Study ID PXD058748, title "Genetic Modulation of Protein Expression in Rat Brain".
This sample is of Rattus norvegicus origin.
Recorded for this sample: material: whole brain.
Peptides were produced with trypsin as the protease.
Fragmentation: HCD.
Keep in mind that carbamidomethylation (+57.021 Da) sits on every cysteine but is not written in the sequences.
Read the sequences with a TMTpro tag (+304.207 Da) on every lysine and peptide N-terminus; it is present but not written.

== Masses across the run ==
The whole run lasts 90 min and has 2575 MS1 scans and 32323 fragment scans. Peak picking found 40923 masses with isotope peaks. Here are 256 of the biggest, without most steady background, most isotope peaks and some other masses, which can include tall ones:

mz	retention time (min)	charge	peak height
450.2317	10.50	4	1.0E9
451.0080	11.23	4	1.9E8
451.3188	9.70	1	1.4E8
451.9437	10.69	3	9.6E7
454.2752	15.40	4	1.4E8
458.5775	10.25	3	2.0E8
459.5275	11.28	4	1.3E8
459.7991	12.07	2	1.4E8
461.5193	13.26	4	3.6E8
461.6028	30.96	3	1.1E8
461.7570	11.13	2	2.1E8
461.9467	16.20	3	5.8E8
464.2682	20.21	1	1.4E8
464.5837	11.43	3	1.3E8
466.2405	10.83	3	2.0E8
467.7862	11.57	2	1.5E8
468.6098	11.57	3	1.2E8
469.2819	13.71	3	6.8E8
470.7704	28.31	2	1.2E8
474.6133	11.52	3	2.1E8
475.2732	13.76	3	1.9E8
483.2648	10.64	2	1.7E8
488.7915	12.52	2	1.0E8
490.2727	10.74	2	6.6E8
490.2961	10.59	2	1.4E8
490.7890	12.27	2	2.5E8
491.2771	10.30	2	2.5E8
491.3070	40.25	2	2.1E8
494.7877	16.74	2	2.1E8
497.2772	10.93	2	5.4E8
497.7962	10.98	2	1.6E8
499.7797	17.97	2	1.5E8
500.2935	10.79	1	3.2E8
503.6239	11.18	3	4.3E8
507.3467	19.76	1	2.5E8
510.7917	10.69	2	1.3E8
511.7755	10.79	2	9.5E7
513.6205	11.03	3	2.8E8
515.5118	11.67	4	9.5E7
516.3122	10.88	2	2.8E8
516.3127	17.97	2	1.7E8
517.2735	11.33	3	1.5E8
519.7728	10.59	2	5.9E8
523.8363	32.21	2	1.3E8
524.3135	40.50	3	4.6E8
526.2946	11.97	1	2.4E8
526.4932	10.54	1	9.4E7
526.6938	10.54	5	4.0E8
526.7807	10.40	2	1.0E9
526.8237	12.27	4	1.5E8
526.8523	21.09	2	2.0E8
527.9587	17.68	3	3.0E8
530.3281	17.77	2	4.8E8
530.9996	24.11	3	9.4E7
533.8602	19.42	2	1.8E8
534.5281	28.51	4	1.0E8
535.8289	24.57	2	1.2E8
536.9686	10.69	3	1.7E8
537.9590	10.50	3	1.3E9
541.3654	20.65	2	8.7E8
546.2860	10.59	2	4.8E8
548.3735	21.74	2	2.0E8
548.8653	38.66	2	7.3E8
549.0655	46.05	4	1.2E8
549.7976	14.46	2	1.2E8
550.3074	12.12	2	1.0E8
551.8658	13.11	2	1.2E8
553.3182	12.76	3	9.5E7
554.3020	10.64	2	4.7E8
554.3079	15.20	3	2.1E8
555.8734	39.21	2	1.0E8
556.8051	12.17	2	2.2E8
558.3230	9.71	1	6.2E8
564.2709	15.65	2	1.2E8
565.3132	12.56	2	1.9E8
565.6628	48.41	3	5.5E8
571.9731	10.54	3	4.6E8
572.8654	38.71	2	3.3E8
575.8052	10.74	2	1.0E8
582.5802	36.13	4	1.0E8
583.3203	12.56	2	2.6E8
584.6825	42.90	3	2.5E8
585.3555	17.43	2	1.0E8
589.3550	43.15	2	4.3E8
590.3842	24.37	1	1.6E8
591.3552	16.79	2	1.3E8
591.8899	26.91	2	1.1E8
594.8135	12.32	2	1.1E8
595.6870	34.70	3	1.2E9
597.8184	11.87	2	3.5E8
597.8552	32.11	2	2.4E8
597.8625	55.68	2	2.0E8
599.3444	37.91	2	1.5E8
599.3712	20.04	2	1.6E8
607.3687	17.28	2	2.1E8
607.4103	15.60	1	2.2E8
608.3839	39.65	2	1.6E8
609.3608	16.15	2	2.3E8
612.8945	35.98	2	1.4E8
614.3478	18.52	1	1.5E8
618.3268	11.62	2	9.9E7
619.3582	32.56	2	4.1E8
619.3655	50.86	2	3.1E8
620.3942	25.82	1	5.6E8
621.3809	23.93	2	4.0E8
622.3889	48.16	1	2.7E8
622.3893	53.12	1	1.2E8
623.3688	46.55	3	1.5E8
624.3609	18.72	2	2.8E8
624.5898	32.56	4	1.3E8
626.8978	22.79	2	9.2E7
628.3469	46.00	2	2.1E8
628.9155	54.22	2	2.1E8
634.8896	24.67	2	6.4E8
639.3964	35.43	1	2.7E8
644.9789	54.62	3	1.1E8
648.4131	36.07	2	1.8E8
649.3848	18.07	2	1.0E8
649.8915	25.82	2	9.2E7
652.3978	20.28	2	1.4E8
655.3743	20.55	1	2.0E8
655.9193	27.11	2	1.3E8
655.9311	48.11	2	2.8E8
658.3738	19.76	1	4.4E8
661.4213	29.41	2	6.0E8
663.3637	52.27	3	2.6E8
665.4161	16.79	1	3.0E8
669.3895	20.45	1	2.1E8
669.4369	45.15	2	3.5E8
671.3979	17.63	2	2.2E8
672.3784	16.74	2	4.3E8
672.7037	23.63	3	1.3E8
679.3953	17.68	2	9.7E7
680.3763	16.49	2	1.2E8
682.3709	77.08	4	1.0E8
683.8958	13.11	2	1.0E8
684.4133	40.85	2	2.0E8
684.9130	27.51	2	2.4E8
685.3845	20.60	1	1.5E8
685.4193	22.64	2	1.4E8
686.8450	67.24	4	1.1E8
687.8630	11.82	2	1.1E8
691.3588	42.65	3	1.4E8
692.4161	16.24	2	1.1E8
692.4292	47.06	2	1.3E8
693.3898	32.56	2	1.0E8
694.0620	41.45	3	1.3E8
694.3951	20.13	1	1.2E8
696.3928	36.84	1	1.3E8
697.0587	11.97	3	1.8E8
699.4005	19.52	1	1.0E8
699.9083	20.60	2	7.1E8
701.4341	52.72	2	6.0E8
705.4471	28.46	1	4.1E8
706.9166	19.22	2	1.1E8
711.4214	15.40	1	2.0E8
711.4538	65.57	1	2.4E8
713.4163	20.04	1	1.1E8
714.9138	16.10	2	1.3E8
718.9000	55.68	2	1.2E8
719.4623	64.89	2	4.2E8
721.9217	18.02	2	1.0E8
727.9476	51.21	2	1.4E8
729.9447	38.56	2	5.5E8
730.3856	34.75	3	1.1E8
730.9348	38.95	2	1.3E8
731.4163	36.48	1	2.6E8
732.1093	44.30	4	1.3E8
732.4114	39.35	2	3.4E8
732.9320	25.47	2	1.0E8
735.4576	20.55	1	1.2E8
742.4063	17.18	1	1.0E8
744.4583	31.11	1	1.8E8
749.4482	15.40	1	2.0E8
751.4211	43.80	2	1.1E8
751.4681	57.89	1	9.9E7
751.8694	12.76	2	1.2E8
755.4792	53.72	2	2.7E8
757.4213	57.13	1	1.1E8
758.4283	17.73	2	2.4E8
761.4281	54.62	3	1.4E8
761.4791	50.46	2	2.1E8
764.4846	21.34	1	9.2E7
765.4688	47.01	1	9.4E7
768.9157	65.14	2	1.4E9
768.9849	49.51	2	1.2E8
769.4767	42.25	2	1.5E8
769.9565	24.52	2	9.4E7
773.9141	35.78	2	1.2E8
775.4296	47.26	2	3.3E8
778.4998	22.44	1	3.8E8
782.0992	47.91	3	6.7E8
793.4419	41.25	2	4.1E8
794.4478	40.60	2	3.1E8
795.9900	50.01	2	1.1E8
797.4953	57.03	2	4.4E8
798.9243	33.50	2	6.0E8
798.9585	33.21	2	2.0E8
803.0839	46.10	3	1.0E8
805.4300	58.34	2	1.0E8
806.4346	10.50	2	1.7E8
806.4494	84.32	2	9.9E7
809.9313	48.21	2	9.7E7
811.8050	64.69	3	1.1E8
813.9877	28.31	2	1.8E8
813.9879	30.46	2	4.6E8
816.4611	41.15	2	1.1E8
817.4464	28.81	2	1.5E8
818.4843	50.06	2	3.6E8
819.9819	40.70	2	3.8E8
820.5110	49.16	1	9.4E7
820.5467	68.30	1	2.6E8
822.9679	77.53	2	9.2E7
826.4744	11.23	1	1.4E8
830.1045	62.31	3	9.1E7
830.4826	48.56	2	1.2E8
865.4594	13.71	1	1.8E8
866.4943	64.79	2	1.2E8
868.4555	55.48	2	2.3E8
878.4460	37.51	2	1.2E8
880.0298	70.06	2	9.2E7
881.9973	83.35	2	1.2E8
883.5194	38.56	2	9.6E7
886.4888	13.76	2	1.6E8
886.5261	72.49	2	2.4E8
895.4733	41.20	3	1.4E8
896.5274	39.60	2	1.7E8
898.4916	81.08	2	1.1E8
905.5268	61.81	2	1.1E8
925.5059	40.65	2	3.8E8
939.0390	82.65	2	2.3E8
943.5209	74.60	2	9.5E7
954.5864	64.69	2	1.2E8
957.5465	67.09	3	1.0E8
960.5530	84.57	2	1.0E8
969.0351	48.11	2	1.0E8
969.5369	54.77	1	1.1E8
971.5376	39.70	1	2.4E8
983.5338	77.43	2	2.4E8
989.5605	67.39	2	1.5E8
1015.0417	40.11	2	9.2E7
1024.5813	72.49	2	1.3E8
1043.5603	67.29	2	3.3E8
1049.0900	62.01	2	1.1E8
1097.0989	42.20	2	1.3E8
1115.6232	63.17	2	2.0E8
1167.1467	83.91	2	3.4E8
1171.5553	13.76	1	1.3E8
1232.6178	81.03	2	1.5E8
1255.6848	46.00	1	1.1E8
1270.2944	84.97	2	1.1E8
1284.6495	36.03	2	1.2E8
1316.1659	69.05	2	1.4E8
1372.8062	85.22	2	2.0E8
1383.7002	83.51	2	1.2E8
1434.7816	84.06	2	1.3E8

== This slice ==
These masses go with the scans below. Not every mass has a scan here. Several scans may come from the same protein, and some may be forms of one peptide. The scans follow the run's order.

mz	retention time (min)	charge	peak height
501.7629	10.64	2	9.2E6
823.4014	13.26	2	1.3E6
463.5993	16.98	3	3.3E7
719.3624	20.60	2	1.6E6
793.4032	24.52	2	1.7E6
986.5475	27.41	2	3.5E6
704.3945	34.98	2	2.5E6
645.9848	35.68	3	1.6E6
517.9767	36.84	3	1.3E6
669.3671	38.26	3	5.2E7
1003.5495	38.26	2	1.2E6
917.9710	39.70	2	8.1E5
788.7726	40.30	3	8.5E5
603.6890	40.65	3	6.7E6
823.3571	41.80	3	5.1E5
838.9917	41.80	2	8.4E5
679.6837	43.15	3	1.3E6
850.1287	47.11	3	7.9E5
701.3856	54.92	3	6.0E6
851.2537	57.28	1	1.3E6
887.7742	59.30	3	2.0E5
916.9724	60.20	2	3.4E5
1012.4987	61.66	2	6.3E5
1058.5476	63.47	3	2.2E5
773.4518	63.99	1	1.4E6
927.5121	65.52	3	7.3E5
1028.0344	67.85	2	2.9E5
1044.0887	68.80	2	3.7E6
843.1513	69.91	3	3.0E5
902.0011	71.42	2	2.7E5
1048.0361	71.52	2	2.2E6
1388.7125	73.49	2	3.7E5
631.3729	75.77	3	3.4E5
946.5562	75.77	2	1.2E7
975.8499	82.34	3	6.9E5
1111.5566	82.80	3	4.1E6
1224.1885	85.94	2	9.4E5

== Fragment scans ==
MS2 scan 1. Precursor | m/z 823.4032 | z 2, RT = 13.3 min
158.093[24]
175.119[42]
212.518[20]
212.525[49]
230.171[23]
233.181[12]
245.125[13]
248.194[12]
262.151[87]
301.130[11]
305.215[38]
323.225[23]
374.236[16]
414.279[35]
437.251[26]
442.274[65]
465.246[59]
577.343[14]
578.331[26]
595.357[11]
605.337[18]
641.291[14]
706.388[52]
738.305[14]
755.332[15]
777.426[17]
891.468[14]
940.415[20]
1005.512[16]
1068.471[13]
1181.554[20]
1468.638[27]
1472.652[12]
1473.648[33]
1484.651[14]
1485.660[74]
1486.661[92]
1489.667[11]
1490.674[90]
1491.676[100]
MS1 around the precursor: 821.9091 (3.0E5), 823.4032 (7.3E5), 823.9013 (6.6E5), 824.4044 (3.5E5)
Peptide call: CLQANNYSESR
Confidence: 0.99
Explained peaks: y(1)-17 158.093, y(1) 175.119, y(2)-17 245.125, y(2) 262.151, tag ion 305.215, a(1) 437.251, b(1) 465.246, b(2) 578.331, y(5) 641.291, b(3) 706.388, y(6)-17 738.305, y(6) 755.332, b(4) 777.426, b(5) 891.468, y(8) 940.415, b(6) 1005.512, y(9) 1068.471, y(10) 1181.554

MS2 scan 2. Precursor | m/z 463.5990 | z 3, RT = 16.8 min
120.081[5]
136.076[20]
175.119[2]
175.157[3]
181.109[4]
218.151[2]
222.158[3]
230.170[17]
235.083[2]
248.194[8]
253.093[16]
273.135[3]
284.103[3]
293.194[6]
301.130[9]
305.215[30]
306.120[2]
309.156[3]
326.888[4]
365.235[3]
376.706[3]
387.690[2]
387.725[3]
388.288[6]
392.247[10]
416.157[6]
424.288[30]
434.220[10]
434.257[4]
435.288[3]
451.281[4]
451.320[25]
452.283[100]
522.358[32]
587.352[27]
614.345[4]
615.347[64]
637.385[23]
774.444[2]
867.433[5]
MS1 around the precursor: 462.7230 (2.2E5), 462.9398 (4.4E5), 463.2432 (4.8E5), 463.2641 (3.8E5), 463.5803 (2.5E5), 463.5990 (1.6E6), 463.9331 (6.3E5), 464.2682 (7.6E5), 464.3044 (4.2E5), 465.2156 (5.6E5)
Peptide call: TTSSADAK
Confidence: 0.30
Explained peaks: tag ion 305.215, y(1) 451.320, y(2) 522.358, y(3) 637.385, b(6) 867.433

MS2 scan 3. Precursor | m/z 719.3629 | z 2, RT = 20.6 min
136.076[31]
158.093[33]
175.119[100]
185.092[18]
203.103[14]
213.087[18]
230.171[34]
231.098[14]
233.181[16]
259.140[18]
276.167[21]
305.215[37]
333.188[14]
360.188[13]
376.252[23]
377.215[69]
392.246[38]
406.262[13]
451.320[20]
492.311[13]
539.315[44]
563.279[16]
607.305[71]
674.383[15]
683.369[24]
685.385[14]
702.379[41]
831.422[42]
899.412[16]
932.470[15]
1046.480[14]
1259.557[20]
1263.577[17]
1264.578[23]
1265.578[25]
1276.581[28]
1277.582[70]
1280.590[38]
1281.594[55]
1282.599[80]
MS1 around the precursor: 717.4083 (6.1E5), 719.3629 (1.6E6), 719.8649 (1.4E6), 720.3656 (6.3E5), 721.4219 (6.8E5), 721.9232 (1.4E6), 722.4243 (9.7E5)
Peptide call: SFYETETTR
Confidence: 0.99
Explained peaks: immonium Y 136.076, y(1)-17 158.093, y(1) 175.119, internal-TT-18 185.092, internal-TT 203.103, internal-ET-18 213.087, internal-ET 231.098, y(2)-17 259.140, y(2) 276.167, tag ion 305.215, y(3)-17 360.188, y(3) 377.215, b(1) 392.246, b(2) 539.315, y(5) 607.305, a(3) 674.383, b(3) 702.379, b(4) 831.422, y(7) 899.412, b(5) 932.470, y(8) 1046.480

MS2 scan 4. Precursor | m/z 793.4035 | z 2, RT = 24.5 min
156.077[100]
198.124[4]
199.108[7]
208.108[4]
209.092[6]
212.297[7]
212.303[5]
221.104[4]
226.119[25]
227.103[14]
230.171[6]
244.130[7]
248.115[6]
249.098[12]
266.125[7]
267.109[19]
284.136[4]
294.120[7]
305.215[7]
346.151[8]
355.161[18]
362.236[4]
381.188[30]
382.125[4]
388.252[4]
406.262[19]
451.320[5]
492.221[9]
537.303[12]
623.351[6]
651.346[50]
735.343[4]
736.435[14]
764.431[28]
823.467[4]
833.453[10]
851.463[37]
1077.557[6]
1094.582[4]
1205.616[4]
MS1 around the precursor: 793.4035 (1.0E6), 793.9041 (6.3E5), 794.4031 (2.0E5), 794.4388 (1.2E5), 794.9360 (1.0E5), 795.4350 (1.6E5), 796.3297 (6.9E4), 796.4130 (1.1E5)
Peptide call: TMNISPEQPQH
Confidence: 0.99
Explained peaks: y(1) 156.077, internal-QP-28 198.124, internal-PE-28 199.108, internal-PE-18 209.092, internal-QP 226.119, internal-PE 227.103, y(2)-18 266.125, y(2)-17 267.109, y(2) 284.136, tag ion 305.215, internal-PEQ 355.161, y(3) 381.188, b(1) 406.262, y(4)-17 492.221, b(2) 537.303, a(3) 623.351, b(3) 651.346, y(6) 735.343, a(4) 736.435, b(4) 764.431, a(5) 823.467, b(5)-18 833.453, b(5) 851.463, b(7) 1077.557, b(8) 1205.616

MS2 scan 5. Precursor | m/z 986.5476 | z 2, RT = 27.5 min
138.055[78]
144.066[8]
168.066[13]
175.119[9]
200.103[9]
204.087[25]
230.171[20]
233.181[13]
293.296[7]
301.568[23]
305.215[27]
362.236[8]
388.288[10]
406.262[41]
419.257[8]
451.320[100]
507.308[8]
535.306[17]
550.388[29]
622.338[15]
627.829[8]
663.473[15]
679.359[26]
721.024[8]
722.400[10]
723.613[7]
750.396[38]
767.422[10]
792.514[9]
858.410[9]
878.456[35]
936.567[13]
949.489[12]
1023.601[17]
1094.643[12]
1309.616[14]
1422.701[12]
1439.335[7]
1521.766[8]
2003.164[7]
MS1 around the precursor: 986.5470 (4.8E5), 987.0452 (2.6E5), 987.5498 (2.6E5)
Peptide call: TESGAQASGSELVK
Confidence: 0.99
Explained peaks: internal-AQ 200.103, tag ion 305.215, b(1) 406.262, y(1) 451.320, a(2) 507.308, b(2) 535.306, y(2) 550.388, b(3) 622.338, y(3) 663.473, b(4) 679.359, a(5) 722.400, b(5) 750.396, y(4) 792.514, b(6) 878.456, y(6) 936.567, b(7) 949.489, y(7) 1023.601, y(8) 1094.643, b(11) 1309.616, b(12) 1422.701, b(13) 1521.766

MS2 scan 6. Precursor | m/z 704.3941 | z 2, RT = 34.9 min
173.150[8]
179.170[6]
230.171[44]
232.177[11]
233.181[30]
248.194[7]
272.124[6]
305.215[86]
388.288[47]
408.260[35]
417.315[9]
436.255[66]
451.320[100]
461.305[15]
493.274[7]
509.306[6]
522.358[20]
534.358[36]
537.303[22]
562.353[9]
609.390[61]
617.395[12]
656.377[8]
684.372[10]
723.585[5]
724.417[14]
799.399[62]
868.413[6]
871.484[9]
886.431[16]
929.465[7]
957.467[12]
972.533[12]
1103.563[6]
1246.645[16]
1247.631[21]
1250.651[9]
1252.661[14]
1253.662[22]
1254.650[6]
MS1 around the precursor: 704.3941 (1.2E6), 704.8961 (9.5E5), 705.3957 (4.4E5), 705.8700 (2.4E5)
Peptide call: MTFDSAK
Confidence: 0.99
Explained peaks: tag ion 305.215, a(1) 408.260, b(1) 436.255, y(1) 451.320, a(2) 509.306, y(2) 522.358, b(2) 537.303, y(3) 609.390, a(3) 656.377, b(3) 684.372, y(4) 724.417, b(4) 799.399, b(5)-18 868.413, y(5) 871.484, b(5) 886.431, b(6) 957.467, y(6) 972.533

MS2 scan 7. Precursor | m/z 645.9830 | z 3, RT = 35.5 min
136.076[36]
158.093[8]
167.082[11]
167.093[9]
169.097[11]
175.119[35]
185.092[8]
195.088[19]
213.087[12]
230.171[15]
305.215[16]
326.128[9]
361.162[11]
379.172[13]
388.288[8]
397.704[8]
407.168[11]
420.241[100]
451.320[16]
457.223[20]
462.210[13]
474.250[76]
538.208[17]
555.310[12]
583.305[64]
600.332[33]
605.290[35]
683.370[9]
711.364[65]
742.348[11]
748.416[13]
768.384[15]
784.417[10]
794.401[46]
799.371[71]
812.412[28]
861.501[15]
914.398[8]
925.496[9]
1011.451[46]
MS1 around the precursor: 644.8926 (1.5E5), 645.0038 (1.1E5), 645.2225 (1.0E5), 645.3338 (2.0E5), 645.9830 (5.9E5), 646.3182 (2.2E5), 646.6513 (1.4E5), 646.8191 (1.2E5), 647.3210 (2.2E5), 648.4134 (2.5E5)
Peptide call: DYQTLPDGHMPAMR
Confidence: 0.99
Explained peaks: immonium Y 136.076, y(1)-17 158.093, internal-GH-28 167.093, internal-PA 169.097, y(1) 175.119, internal-PD-28 185.092, internal-GH 195.088, internal-PD 213.087, tag ion 305.215, internal-GHM 326.128, internal-PDGH 407.168, b(1) 420.241, y(4)-17 457.223, y(4) 474.250, internal-PDGHM 538.208, a(2) 555.310, b(2) 583.305, y(5) 605.290, a(3) 683.370, b(3) 711.364, y(6) 742.348, a(4) 784.417, b(4)-18 794.401, y(7) 799.371, b(4) 812.412, y(8) 914.398, b(5) 925.496, y(9) 1011.451

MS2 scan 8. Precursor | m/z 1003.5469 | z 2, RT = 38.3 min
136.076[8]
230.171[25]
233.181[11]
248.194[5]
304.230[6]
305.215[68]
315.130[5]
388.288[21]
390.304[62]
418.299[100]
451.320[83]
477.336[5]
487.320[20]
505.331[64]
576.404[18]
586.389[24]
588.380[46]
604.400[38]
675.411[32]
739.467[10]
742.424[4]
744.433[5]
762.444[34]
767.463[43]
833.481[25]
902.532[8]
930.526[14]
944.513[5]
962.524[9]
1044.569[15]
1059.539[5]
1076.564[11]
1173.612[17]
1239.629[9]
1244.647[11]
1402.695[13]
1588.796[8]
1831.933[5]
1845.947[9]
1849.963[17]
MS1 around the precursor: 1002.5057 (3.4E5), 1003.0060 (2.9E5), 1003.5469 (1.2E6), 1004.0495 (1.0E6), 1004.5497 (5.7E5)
Peptide call: ISVYYNEASSHK
Confidence: 0.99
Explained peaks: immonium Y 136.076, tag ion 305.215, internal-NEA 315.130, a(1) 390.304, b(1) 418.299, y(1) 451.320, a(2) 477.336, b(2)-18 487.320, b(2) 505.331, a(3) 576.404, b(3)-18 586.389, y(2) 588.380, b(3) 604.400, y(3) 675.411, a(4) 739.467, y(4)-18 744.433, y(4) 762.444, b(4) 767.463, y(5) 833.481, a(5) 902.532, b(5) 930.526, y(6)-18 944.513, y(6) 962.524, b(6) 1044.569, y(7)-17 1059.539, y(7) 1076.564, b(7) 1173.612, y(8) 1239.629, b(8) 1244.647, y(9) 1402.695, y(11) 1588.796

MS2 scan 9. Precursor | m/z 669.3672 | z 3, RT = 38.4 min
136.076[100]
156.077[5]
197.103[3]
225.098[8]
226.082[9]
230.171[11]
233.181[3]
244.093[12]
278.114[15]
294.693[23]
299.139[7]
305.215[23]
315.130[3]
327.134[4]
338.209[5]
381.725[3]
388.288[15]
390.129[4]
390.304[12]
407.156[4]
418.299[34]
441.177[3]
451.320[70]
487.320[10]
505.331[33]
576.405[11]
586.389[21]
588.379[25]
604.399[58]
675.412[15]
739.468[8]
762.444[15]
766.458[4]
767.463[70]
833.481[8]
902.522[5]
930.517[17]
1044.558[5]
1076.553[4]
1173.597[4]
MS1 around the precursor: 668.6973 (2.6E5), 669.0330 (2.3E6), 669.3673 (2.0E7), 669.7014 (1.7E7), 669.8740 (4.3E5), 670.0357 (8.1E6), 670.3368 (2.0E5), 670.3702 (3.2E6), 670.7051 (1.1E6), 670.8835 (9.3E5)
Same neutral mass as scan 8, at another charge and at about the same time. The peaks in common include scan 8's b(2), b(3), b(4), y(1), y(2), y(3), y(4) and y(5).
Peptide call: ISVYYNEASSHK
Confidence: 0.99
Explained peaks: immonium Y 136.076, internal-SH-28 197.103, internal-SH 225.098, internal-NE-18 226.082, internal-NE 244.093, internal-YN 278.114, y(2)^2 294.693, internal-YY-28 299.139, tag ion 305.215, internal-NEA 315.130, internal-YY 327.134, y(3)^2 338.209, y(4)^2 381.725, a(1) 390.304, internal-YNE 407.156, b(1) 418.299, internal-YYN 441.177, y(1) 451.320, b(2)-18 487.320, b(2) 505.331, a(3) 576.405, b(3)-18 586.389, y(2) 588.379, b(3) 604.399, y(3) 675.412, a(4) 739.468, y(4) 762.444, b(4) 767.463, y(5) 833.481

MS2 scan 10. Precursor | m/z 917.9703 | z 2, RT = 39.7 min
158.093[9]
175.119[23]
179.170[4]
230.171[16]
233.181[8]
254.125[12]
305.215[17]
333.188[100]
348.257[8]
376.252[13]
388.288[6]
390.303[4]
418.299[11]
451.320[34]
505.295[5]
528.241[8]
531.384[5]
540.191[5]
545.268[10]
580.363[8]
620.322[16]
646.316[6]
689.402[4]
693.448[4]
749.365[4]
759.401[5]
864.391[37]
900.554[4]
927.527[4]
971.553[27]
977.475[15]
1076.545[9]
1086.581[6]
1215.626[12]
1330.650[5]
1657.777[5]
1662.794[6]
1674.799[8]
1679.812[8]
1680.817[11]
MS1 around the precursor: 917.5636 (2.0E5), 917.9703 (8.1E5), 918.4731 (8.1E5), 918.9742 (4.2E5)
Peptide call: AEDEDIVLTPDGTR
Confidence: 0.99
Explained peaks: y(1)-17 158.093, y(1) 175.119, tag ion 305.215, y(3) 333.188, a(1) 348.257, b(1) 376.252, b(2) 505.295, y(5)-17 528.241, y(5) 545.268, b(3) 620.322, y(6) 646.316, b(4) 749.365, y(7) 759.401, b(5) 864.391, y(9) 971.553, b(6) 977.475, b(7) 1076.545, y(10) 1086.581, y(11) 1215.626, y(12) 1330.650

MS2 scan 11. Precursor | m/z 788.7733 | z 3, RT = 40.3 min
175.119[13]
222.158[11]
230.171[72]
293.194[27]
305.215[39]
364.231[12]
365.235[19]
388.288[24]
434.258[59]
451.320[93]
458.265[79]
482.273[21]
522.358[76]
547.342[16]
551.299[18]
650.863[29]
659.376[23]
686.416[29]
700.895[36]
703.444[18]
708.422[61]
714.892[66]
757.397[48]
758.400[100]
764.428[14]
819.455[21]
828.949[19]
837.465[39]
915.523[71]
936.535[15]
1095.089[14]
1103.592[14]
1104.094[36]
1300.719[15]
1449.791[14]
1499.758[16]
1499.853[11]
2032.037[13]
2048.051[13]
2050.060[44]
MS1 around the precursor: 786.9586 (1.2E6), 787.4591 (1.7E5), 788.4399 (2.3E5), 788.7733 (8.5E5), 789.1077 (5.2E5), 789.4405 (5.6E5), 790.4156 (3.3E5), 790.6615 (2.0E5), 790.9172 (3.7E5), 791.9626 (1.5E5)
Peptide call: ELRPDGTLNQVEGEAK
Confidence: 0.99
Explained peaks: tag ion 305.215, b(1) 434.258, y(1) 451.320, b(5)^2 458.265, internal-LRPD 482.273, y(2) 522.358, b(2) 547.342, b(9)^2 650.863, b(3)-17 686.416, b(3) 703.444, y(4) 708.422, b(10)^2 714.892, b(11)^2 764.428, y(5)-18 819.455, b(12)^2 828.949, y(5) 837.465, b(5) 915.523, y(6) 936.535, b(9) 1300.719, y(11) 1449.791

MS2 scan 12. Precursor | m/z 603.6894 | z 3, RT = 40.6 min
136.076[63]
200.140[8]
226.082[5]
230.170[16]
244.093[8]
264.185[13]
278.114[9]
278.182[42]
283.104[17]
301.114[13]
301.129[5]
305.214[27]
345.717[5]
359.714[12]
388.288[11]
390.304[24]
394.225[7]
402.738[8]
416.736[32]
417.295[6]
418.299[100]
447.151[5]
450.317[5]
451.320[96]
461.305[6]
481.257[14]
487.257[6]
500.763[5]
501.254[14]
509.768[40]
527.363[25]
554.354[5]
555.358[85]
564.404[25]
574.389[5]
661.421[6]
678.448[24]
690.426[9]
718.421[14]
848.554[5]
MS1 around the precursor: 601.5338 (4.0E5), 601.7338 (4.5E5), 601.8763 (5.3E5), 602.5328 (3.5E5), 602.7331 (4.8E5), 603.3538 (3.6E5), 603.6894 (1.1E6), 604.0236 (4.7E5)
Peptide call: LHYNEGLNIK
Confidence: 0.99
Explained peaks: immonium Y 136.076, internal-NE-18 226.082, internal-NE 244.093, internal-YN 278.114, b(2)^2 278.182, internal-NEG-18 283.104, internal-NEG 301.114, internal-HY 301.129, tag ion 305.214, b(3)^2 359.714, a(1) 390.304, b(4)^2 416.736, b(1) 418.299, y(1) 451.320, b(5)^2 481.257, b(6)-18^2 500.763, b(6)-17^2 501.254, b(6)^2 509.768, a(2) 527.363, b(2) 555.358, y(2) 564.404, y(3)-17 661.421, y(3) 678.448, a(3) 690.426, b(3) 718.421, y(5) 848.554

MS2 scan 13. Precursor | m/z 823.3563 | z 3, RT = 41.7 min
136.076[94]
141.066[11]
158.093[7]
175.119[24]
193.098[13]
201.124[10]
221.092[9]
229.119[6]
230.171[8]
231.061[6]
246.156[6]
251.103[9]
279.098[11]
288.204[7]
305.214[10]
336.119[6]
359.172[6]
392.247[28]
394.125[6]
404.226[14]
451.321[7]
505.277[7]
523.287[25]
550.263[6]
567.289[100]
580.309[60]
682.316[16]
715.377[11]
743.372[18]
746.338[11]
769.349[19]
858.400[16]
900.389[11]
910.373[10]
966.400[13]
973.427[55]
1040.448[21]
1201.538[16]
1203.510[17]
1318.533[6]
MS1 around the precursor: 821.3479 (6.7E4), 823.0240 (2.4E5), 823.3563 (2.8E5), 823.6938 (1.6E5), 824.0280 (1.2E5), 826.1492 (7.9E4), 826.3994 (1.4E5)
Peptide call: SMGYDDLDYGM(ox)MSDYGTAR
Confidence: 0.90
Explained peaks: immonium Y 136.076, y(1)-17 158.093, y(1) 175.119, internal-GY-28 193.098, internal-DL-28 201.124, internal-GY 221.092, internal-DL 229.119, internal-DD 231.061, y(2) 246.156, internal-YD-28 251.103, internal-YD 279.098, tag ion 305.214, internal-GYD 336.119, b(1) 392.247, internal-YDD 394.125, y(4) 404.226, b(2)-18 505.277, b(2) 523.287, y(5)-17 550.263, y(5) 567.289, b(3) 580.309, y(6) 682.316, a(4) 715.377, b(4) 743.372, y(7) 769.349, b(5) 858.400, y(8) 900.389, b(6) 973.427, y(10)-64 1040.448, b(8) 1201.538, y(11)-64 1203.510, y(12)-64 1318.533

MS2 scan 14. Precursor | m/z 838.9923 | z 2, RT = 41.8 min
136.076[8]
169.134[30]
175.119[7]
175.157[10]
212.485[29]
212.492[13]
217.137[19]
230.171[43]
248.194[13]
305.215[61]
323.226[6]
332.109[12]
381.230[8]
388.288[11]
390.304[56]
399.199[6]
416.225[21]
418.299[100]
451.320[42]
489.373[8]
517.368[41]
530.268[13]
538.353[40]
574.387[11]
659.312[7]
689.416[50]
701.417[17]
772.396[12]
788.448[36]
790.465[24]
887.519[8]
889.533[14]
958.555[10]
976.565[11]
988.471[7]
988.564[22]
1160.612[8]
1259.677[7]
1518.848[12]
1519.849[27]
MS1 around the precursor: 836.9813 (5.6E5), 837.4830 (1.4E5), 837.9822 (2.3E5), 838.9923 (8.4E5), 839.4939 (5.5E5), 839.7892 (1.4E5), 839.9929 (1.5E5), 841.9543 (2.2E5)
Peptide call: LVGDTVSYSK
Confidence: 0.99
Explained peaks: immonium Y 136.076, tag ion 305.215, a(1) 390.304, b(1) 418.299, y(1) 451.320, a(2) 489.373, b(2) 517.368, y(2) 538.353, b(3) 574.387, b(4) 689.416, y(3) 701.417, y(4) 788.448, b(5) 790.465, y(5) 887.519, b(6) 889.533, b(7)-18 958.555, b(7) 976.565, y(6) 988.564, y(8) 1160.612, y(9) 1259.677

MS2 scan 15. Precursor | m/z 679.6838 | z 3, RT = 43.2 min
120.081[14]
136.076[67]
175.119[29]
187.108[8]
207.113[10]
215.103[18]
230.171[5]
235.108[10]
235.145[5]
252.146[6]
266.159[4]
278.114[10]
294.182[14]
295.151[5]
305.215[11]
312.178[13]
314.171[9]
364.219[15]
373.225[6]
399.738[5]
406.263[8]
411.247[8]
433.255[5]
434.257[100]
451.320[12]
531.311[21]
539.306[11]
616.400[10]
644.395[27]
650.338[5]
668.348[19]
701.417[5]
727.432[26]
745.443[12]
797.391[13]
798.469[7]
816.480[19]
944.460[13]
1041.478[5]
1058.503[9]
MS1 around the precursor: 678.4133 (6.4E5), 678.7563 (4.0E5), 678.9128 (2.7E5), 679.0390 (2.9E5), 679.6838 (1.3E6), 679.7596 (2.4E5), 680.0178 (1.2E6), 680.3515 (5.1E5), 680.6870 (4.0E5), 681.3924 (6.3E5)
Peptide call: EPLTAYNFEEQVHR
Confidence: 0.99
Explained peaks: immonium F 120.081, immonium Y 136.076, y(1) 175.119, internal-AY-28 207.113, internal-AY 235.108, internal-YN 278.114, y(2)-17 295.151, tag ion 305.215, y(2) 312.178, a(1) 406.263, y(3) 411.247, b(1) 434.257, b(2) 531.311, y(4) 539.306, a(3) 616.400, b(3) 644.395, y(5)-18 650.338, y(5) 668.348, b(4)-18 727.432, b(4) 745.443, y(6) 797.391, b(5)-18 798.469, b(5) 816.480, y(7) 944.460, y(8)-17 1041.478, y(8) 1058.503

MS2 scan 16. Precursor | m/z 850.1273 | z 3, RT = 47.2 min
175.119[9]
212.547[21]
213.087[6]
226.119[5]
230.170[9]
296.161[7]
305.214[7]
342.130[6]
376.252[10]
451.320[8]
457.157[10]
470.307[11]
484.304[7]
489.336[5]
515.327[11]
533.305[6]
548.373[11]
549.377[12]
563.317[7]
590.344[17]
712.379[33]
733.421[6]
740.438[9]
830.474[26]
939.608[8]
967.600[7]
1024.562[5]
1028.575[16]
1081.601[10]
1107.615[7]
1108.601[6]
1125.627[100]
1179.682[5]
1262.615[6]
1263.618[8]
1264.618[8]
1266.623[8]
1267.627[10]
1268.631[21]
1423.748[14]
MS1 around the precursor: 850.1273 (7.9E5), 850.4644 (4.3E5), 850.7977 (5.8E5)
Peptide call: ARPQPLPDEDPPTPSIASLSR
Confidence: 0.90
Explained peaks: y(1) 175.119, internal-PD 213.087, internal-PQ 226.119, internal-PPT 296.161, tag ion 305.214, internal-PDE 342.130, b(1) 376.252, internal-PDED 457.157, b(6)^2 484.304, b(2)-17 515.327, y(5) 533.305, y(11)^2 563.317, b(8)^2 590.344, b(10)^2 712.379, y(7) 733.421, b(4)-17 740.438, y(8) 830.474, a(6) 939.608, b(6) 967.600, y(10) 1028.575, y(11)-18 1107.615, y(11)-17 1108.601, y(11) 1125.627, b(8) 1179.682, b(10) 1423.748

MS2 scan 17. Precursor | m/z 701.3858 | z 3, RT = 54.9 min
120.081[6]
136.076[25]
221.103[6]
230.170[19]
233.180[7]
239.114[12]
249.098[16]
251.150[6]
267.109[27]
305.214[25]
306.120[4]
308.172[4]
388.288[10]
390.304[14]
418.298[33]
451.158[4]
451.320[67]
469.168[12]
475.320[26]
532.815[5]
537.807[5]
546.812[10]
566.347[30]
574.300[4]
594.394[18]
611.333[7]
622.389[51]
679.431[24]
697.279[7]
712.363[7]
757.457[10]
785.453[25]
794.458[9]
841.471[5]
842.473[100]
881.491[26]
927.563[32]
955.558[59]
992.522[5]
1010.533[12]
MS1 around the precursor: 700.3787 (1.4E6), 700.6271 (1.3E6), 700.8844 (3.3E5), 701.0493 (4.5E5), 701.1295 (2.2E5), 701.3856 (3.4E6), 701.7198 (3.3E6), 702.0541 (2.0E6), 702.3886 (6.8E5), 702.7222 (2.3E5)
Peptide call: LGFYGLHESDLDK
Confidence: 0.99
Explained peaks: immonium F 120.081, immonium Y 136.076, internal-HE-28 239.114, internal-HE-18 249.098, internal-LH 251.150, internal-HE 267.109, tag ion 305.214, internal-GLH 308.172, a(1) 390.304, b(1) 418.298, y(1) 451.320, internal-HESD 469.168, b(2) 475.320, b(7)-18^2 537.807, b(7)^2 546.812, y(2) 566.347, y(7)^2 574.300, a(3) 594.394, b(8)^2 611.333, b(3) 622.389, y(3) 679.431, b(10)^2 712.363, a(4) 757.457, b(4) 785.453, y(4) 794.458, b(5) 842.473, y(5) 881.491, a(6) 927.563, b(6) 955.558, y(6)-18 992.522, y(6) 1010.533

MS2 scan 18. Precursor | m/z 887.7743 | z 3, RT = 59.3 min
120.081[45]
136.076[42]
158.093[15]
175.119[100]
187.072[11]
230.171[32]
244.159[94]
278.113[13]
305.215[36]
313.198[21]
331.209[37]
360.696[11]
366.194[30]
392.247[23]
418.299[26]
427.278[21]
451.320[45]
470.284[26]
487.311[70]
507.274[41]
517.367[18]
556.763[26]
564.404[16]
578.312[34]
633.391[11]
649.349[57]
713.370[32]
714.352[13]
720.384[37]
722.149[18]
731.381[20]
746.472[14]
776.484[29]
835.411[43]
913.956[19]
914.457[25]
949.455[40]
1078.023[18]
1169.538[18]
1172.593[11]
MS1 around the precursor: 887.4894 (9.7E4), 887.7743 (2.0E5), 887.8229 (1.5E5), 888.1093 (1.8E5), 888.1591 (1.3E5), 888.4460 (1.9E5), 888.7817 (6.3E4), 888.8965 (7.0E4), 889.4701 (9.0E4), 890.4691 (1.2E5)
Peptide call: SDAAADNYGFLLSSVDEDGVRR
Confidence: 0.99
Explained peaks: immonium F 120.081, immonium Y 136.076, y(1)-17 158.093, y(1) 175.119, internal-DA 187.072, y(4)^2 244.159, internal-NY 278.113, tag ion 305.215, internal-GVR 313.198, y(6)^2 366.194, b(1) 392.247, y(4)-17 470.284, y(4) 487.311, b(2) 507.274, b(3) 578.312, b(4) 649.349, y(6)-18 713.370, y(6)-17 714.352, b(5) 720.384, y(6) 731.381, b(6) 835.411, y(16)^2 913.956, y(16)^2 isotope 914.457, b(7) 949.455, y(20)^2 1078.023, b(9) 1169.538

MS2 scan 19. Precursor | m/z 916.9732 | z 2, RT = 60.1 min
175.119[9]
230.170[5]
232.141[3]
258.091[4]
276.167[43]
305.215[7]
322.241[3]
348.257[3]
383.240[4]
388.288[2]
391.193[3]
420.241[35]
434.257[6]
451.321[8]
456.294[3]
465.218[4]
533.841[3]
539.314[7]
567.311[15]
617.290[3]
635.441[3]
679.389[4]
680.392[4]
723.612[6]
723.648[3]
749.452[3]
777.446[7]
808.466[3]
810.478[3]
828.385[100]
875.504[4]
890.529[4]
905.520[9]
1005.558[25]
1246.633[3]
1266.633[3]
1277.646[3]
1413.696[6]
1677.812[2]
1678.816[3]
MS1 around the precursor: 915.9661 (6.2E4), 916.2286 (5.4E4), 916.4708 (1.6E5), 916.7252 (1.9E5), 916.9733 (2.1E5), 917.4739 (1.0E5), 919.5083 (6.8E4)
Peptide call: DFPILDPNPEDTR
Confidence: 0.99
Explained peaks: y(1) 175.119, y(2) 276.167, tag ion 305.215, y(3) 391.193, b(1) 420.241, a(2) 539.314, b(2) 567.311, y(5) 617.290, a(4) 749.452, b(4) 777.446, y(7) 828.385, b(5) 890.529, b(6) 1005.558, y(11) 1266.633, y(12) 1413.696

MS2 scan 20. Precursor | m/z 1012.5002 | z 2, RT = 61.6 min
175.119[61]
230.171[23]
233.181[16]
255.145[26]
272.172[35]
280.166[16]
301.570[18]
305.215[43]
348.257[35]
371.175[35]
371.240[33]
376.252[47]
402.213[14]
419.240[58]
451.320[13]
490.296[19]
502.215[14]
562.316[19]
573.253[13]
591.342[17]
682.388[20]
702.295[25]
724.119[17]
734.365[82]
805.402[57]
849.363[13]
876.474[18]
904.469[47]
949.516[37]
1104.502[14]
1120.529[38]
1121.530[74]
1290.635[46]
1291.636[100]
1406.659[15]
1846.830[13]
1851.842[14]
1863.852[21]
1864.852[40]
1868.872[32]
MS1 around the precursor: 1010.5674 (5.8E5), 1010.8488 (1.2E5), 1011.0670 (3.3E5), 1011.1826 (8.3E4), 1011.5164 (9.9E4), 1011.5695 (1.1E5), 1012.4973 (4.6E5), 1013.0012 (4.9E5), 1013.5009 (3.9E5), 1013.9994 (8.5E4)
Peptide call: ANEDAVPLCMAEFPR
Confidence: 0.99
Explained peaks: y(1) 175.119, y(2)-17 255.145, y(2) 272.172, tag ion 305.215, a(1) 348.257, internal-PLC 371.175, b(1) 376.252, y(3)-17 402.213, y(3) 419.240, b(2) 490.296, internal-PLCM 502.215, internal-PLCMA 573.253, a(3) 591.342, internal-PLCMAE 702.295, b(4) 734.365, b(5) 805.402, a(6) 876.474, b(6) 904.469, y(9) 1120.529, y(11) 1290.635

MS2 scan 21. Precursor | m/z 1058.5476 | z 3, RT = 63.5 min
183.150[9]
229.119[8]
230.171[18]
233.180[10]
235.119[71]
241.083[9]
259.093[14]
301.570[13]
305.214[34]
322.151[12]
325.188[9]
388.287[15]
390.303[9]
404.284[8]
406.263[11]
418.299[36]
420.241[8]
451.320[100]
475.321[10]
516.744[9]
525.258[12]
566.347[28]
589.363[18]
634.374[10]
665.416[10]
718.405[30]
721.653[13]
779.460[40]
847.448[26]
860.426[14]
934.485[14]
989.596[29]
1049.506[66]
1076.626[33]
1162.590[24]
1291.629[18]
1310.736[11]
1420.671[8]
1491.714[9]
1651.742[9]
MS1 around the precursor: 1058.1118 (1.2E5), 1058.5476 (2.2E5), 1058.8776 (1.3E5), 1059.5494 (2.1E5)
Peptide call: IGNEESDLEEACVLPHSPINVDK
Confidence: 0.99
Explained peaks: internal-DL 229.119, internal-PH 235.119, internal-EE-18 241.083, internal-EE 259.093, tag ion 305.214, internal-PHS 322.151, internal-PIN 325.188, a(1) 390.303, b(1) 418.299, y(1) 451.320, b(2) 475.321, y(2) 566.347, b(3) 589.363, y(3) 665.416, b(4) 718.405, y(4) 779.460, b(5) 847.448, b(6) 934.485, y(6) 989.596, b(7) 1049.506, y(7) 1076.626, b(8) 1162.590, b(9) 1291.629, y(9) 1310.736, b(10) 1420.671, b(11) 1491.714, b(12) 1651.742

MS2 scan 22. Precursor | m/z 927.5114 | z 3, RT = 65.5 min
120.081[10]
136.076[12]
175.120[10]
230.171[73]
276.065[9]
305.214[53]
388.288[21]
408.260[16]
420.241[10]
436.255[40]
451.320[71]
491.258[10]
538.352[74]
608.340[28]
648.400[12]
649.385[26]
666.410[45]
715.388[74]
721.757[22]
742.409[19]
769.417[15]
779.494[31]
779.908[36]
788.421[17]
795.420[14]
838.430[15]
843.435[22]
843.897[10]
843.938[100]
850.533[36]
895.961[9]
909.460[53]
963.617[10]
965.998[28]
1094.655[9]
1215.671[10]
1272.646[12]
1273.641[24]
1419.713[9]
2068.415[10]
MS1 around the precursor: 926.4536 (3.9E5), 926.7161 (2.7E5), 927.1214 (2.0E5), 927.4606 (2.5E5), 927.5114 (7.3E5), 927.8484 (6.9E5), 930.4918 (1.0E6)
Peptide call: MSMKEVDEQMLAIQSK
Confidence: 0.99
Explained peaks: tag ion 305.214, a(1) 408.260, b(1) 436.255, y(1) 451.320, y(2) 538.352, b(5)^2 608.340, y(3)-18 648.400, y(3)-17 649.385, y(3) 666.410, b(7)^2 715.388, y(4) 779.494, b(8)^2 779.908, b(9)^2 843.938, y(5) 850.533, b(10)^2 909.460, y(6) 963.617, b(11)^2 965.998, y(7) 1094.655, b(5) 1215.671

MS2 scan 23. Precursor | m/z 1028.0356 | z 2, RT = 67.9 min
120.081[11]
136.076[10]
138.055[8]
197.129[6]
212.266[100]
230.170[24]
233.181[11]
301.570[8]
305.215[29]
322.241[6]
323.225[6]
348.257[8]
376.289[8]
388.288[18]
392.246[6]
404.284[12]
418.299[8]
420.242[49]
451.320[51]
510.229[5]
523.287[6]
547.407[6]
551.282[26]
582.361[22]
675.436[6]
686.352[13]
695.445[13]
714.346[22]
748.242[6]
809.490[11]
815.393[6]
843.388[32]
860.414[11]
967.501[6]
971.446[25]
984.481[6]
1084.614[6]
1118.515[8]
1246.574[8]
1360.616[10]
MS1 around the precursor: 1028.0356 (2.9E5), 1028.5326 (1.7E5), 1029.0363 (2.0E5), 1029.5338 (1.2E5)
Peptide call: DMYEQFQNIMK
Confidence: 0.99
Explained peaks: immonium F 120.081, immonium Y 136.076, tag ion 305.215, a(1) 392.246, b(1) 420.242, y(1) 451.320, a(2) 523.287, b(2) 551.282, y(2) 582.361, a(3) 686.352, y(3) 695.445, b(3) 714.346, y(4) 809.490, a(4) 815.393, b(4) 843.388, b(5) 971.446, y(6) 1084.614, b(6) 1118.515, b(7) 1246.574, b(8) 1360.616

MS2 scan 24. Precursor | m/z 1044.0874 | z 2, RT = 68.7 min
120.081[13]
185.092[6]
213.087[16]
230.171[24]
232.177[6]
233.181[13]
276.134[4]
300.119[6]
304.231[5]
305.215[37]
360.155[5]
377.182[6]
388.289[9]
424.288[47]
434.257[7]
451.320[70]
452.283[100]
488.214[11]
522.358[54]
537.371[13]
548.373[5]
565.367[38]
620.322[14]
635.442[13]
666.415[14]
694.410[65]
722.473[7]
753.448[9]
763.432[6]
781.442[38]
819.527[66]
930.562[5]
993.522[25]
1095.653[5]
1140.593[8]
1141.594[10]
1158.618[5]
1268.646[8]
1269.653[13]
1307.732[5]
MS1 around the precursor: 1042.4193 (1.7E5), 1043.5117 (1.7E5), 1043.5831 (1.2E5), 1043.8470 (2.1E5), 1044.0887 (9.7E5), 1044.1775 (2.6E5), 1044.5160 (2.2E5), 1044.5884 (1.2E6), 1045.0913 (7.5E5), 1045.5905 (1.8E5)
Peptide call: FLESPDFQPSIAK
Confidence: 0.99
Explained peaks: immonium F 120.081, internal-SP 185.092, internal-PD 213.087, internal-FQ 276.134, internal-SPD 300.119, tag ion 305.215, internal-PDF 360.155, a(1) 424.288, y(1) 451.320, b(1) 452.283, internal-PDFQ 488.214, y(2) 522.358, a(2) 537.371, b(2) 565.367, y(3) 635.442, a(3) 666.415, b(3) 694.410, y(4) 722.473, a(4) 753.448, b(4)-18 763.432, b(4) 781.442, y(5) 819.527, y(6)-17 930.562, b(6) 993.522, b(7) 1140.593, b(7) isotope 1141.594, b(8) 1268.646

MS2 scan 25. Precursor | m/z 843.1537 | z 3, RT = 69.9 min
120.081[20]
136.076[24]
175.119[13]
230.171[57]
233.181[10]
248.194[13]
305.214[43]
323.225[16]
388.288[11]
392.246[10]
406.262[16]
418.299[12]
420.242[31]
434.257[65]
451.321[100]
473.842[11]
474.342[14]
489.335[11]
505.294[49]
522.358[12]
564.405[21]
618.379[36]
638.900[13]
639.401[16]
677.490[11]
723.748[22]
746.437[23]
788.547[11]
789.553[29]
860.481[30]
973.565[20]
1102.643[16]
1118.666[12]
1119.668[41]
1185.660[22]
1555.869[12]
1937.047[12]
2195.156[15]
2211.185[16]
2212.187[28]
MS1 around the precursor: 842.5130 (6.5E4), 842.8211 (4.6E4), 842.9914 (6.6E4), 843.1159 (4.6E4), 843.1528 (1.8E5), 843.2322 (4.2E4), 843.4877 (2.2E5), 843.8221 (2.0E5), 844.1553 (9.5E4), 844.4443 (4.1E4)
Peptide call: EALQNIYDQSDRLLIK
Confidence: 0.99
Explained peaks: immonium Y 136.076, tag ion 305.214, a(1) 406.262, b(1) 434.257, y(1) 451.321, y(5)^2 473.842, b(2) 505.294, y(2) 564.405, b(3) 618.379, y(8)^2 638.900, y(8)^2 isotope 639.401, y(3) 677.490, b(4) 746.437, b(5) 860.481, b(6) 973.565

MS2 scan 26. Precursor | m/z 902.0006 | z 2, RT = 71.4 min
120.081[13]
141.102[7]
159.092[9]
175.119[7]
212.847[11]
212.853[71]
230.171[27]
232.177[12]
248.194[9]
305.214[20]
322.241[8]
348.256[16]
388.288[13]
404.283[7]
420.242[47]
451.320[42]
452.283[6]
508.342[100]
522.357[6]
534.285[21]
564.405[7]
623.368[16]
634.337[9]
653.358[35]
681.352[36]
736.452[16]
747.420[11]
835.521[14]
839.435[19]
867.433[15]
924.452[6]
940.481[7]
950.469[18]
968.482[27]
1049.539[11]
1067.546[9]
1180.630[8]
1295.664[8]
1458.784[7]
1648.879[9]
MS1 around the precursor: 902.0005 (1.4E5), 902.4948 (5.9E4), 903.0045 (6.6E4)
Peptide call: DGGFWTVIDGK
Confidence: 0.99
Explained peaks: immonium F 120.081, immonium W 159.092, tag ion 305.214, b(1) 420.242, y(1) 451.320, y(2) 508.342, b(3) 534.285, y(3) 623.368, a(4) 653.358, b(4) 681.352, y(4) 736.452, y(5) 835.521, a(5) 839.435, b(5) 867.433, a(6) 940.481, b(6)-18 950.469, b(6) 968.482, b(7)-18 1049.539, b(7) 1067.546, b(8) 1180.630, b(9) 1295.664

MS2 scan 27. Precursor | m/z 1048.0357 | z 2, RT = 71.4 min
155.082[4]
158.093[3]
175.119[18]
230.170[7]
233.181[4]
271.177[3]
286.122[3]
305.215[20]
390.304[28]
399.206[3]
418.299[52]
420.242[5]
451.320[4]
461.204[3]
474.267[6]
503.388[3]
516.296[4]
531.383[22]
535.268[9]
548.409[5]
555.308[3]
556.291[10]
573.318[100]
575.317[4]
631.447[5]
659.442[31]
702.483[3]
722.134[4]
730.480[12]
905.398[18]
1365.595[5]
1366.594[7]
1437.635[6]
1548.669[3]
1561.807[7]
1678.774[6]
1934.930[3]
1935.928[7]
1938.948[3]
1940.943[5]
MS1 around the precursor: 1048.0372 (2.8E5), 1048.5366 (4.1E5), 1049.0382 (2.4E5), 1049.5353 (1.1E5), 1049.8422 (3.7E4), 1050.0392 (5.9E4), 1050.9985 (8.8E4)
Peptide call: LLQAPFTDCGDGPMLR
Confidence: 0.99
Explained peaks: internal-GP 155.082, y(1)-17 158.093, y(1) 175.119, y(2)-17 271.177, internal-GPM 286.122, tag ion 305.215, a(1) 390.304, internal-GPML 399.206, b(1) 418.299, internal-PFTD 461.204, a(2) 503.388, y(4) 516.296, b(2) 531.383, y(5)-17 556.291, y(5) 573.318, a(3) 631.447, b(3) 659.442, a(4) 702.483, b(4) 730.480, y(8) 905.398, y(12) 1365.595, y(12) isotope 1366.594

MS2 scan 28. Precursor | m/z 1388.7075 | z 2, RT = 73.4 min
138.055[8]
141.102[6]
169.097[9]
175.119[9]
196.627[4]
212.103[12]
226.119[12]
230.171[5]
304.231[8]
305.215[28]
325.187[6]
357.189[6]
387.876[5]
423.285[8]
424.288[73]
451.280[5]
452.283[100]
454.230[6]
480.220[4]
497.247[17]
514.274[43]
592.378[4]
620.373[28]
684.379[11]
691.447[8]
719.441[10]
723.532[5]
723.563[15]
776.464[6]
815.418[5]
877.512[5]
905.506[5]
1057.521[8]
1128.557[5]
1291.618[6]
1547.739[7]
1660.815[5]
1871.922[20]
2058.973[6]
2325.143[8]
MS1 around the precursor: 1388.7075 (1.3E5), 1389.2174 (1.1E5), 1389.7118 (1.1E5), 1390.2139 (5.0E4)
Peptide call: FPAVGEPNIQQYAQNMGLPQNR
Confidence: 0.99
Explained peaks: internal-PA-28 141.102, internal-PA 169.097, y(1) 175.119, internal-PN 212.103, internal-PQ 226.119, tag ion 305.215, internal-PNI 325.187, a(1) 424.288, b(1) 452.283, internal-EPNI 454.230, y(4)-17 497.247, y(4) 514.274, a(3) 592.378, b(3) 620.373, y(6) 684.379, a(4) 691.447, b(4) 719.441, b(5) 776.464, y(7) 815.418, a(6) 877.512, b(6) 905.506, y(9) 1057.521, y(10) 1128.557, y(11) 1291.618, y(13) 1547.739, y(14) 1660.815, y(16) 1871.922, y(21) 2325.143

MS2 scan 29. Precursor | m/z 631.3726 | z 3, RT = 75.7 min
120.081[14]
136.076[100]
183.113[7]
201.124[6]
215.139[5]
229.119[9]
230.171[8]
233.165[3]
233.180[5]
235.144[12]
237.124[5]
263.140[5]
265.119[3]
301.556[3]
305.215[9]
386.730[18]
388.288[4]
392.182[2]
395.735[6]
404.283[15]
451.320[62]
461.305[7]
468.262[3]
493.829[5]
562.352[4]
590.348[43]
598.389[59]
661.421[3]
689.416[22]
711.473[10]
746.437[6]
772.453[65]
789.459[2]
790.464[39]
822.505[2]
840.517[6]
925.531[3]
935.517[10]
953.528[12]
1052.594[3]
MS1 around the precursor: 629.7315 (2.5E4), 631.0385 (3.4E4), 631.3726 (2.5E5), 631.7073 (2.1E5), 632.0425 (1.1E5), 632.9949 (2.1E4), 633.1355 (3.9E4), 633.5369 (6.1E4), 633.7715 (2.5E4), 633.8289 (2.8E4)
Peptide call: VGEVTYVELFK
Confidence: 0.99
Explained peaks: immonium F 120.081, immonium Y 136.076, internal-VT-18 183.113, internal-VT 201.124, internal-EV 229.119, internal-YV-28 235.144, internal-TY-28 237.124, internal-YV 263.140, internal-TY 265.119, tag ion 305.215, internal-YVE 392.182, b(1) 404.283, y(1) 451.320, b(2) 461.305, a(3) 562.352, b(3) 590.348, y(2) 598.389, a(4) 661.421, b(4) 689.416, y(3) 711.473, b(5)-18 772.453, b(5) 790.464, y(4)-18 822.505, y(4) 840.517, a(6) 925.531, b(6)-18 935.517, b(6) 953.528, b(7) 1052.594

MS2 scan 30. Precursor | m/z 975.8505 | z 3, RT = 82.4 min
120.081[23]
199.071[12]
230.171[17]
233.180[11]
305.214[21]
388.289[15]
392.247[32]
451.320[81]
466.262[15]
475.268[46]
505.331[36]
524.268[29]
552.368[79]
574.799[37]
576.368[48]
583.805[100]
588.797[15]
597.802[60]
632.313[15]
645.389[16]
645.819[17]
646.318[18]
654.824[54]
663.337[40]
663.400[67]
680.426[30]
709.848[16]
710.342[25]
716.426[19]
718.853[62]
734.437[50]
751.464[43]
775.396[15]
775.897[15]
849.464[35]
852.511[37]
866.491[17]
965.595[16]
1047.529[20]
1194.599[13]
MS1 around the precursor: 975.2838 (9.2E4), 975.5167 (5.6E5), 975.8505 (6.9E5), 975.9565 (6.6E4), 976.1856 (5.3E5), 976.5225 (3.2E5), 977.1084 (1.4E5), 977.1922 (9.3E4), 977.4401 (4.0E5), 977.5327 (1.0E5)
Peptide call: SIASADM(ox)DFNQLEAFLTAQTK
Confidence: 0.90
Explained peaks: immonium F 120.081, tag ion 305.214, b(1) 392.247, y(1) 451.320, b(2) 505.331, y(2) 552.368, b(3) 576.368, b(4)-18 645.389, b(4) 663.400, y(3) 680.426, b(5)-18 716.426, b(5) 734.437, y(4) 751.464, b(6) 849.464, y(5) 852.511, y(6) 965.595, b(8)-64 1047.529, b(9)-64 1194.599

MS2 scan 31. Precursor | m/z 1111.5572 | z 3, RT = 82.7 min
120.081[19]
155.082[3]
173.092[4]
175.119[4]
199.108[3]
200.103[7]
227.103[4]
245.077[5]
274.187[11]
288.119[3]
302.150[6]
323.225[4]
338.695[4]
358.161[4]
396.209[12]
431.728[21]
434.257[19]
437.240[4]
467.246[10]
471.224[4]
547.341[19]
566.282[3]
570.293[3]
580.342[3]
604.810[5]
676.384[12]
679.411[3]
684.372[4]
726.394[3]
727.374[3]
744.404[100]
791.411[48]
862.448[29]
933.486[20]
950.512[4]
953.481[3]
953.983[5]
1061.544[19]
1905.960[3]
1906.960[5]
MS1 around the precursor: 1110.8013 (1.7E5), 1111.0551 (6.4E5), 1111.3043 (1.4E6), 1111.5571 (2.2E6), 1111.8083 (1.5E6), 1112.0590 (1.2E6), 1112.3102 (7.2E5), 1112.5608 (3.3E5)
Peptide call: NWADAQSQLRHIEAAFDQEAAAVLM(ox)AR
Confidence: 0.60
Explained peaks: immonium F 120.081, y(1) 175.119, y(6)^2 338.695, b(3) 676.384, b(4) 791.411, b(5) 862.448

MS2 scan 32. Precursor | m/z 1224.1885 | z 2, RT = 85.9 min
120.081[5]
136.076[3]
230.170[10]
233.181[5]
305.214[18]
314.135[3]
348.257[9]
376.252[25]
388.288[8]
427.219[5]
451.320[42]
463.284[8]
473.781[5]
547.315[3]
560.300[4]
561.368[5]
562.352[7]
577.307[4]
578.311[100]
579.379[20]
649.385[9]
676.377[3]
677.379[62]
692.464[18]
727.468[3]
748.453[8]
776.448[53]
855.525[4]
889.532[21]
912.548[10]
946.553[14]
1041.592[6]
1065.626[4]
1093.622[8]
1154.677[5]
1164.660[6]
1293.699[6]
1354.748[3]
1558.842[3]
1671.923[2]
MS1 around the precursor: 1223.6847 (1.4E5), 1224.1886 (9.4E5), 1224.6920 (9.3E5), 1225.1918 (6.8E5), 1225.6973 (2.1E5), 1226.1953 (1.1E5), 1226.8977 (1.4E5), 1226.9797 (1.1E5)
Peptide call: ASDVVLGFAELEGYLQK
Confidence: 0.99
Explained peaks: immonium F 120.081, immonium Y 136.076, tag ion 305.214, a(1) 348.257, b(1) 376.252, y(1) 451.320, b(2) 463.284, b(3)-18 560.300, y(2)-18 561.368, y(2)-17 562.352, b(3) 578.311, y(2) 579.379, a(4) 649.385, b(4) 677.379, y(3) 692.464, a(5) 748.453, b(5) 776.448, y(4) 855.525, b(6) 889.532, y(5) 912.548, b(7) 946.553, y(6) 1041.592, a(8) 1065.626, b(8) 1093.622, y(7) 1154.677, b(9) 1164.660, b(10) 1293.699, y(9) 1354.748, y(11) 1558.842, y(12) 1671.923

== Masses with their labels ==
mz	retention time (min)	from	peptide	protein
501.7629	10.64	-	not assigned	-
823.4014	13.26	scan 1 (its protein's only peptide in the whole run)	CLQANNYSESR	Cmc4 (rests on one peptide)
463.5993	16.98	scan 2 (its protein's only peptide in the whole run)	TTSSADAK (only a guess)	Secisbp2, if the peptide is right (rests on one peptide)
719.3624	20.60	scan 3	SFYETETTR	Atg2b
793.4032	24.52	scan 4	TMNISPEQPQH	Sec23ip
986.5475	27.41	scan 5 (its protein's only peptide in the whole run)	TESGAQASGSELVK	Dock9 (rests on one peptide)
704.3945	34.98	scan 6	MTFDSAK	Vdac2
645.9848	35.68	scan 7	DYQTLPDGHMPAMR	Ablim1
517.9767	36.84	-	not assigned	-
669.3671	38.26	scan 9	ISVYYNEASSHK	Tubb3
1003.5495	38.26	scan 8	ISVYYNEASSHK	Tubb3
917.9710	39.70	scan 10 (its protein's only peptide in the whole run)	AEDEDIVLTPDGTR	Pard3 (rests on one peptide)
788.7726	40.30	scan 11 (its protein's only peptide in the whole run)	ELRPDGTLNQVEGEAK	Apod (rests on one peptide)
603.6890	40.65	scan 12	LHYNEGLNIK	Ppp1r2
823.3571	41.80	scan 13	SMGYDDLDYGM(ox)MSDYGTAR	Ctnnd1
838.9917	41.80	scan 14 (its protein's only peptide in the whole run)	LVGDTVSYSK	Slc20a2 (rests on one peptide)
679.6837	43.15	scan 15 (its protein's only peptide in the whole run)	EPLTAYNFEEQVHR	Minpp1 (rests on one peptide)
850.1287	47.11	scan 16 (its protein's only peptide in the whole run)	ARPQPLPDEDPPTPSIASLSR	Cckbr (rests on one peptide)
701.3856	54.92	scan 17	LGFYGLHESDLDK	Ogdh
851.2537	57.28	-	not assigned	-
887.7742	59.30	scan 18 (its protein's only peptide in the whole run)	SDAAADNYGFLLSSVDEDGVRR	Tiam1 (rests on one peptide)
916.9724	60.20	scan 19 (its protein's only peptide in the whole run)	DFPILDPNPEDTR	Ap5b1 (rests on one peptide)
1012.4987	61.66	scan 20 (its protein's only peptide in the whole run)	ANEDAVPLCMAEFPR	Fto (rests on one peptide)
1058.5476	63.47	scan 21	IGNEESDLEEACVLPHSPINVDK	Herc2
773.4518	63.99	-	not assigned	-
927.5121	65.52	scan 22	MSMKEVDEQMLAIQSK	Tubb3
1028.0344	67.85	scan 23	DMYEQFQNIMK	Srp54
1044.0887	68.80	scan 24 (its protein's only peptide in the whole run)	FLESPDFQPSIAK	Ppp2r5a (rests on one peptide)
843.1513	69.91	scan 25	EALQNIYDQSDRLLIK	Dpysl2
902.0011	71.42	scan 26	DGGFWTVIDGK	Herc2
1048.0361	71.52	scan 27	LLQAPFTDCGDGPMLR	Itpr1
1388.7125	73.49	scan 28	FPAVGEPNIQQYAQNMGLPQNR	Ogt
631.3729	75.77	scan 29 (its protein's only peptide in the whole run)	VGEVTYVELFK	Myef2 (rests on one peptide)
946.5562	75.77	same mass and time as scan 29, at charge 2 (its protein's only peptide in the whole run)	VGEVTYVELFK	Myef2 (rests on one peptide)
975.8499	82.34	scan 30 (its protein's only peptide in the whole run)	SIASADM(ox)DFNQLEAFLTAQTK	COMM domain-containing protein 1 (A6JQ61) (rests on one peptide)
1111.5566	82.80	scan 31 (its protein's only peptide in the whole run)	NWADAQSQLRHIEAAFDQEAAAVLM(ox)AR (uncertain)	Sec23b, if the peptide is right (rests on one peptide)
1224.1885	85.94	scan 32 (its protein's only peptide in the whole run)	ASDVVLGFAELEGYLQK	Galm (rests on one peptide)

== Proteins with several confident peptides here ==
- Scans 8, 9 and 22: 2 peptides of Tubulin beta-3 chain (Tubb3, Q4QRB4). These scans cover residues 47-58 and 321-336 of its 450 residues.
- Scans 21 and 26: 2 peptides of E3 ubiquitin-protein ligase HERC2 (Herc2, A0A0G2JUC9). These scans cover residues 1222-1232 and 1573-1595 of its 4836 residues.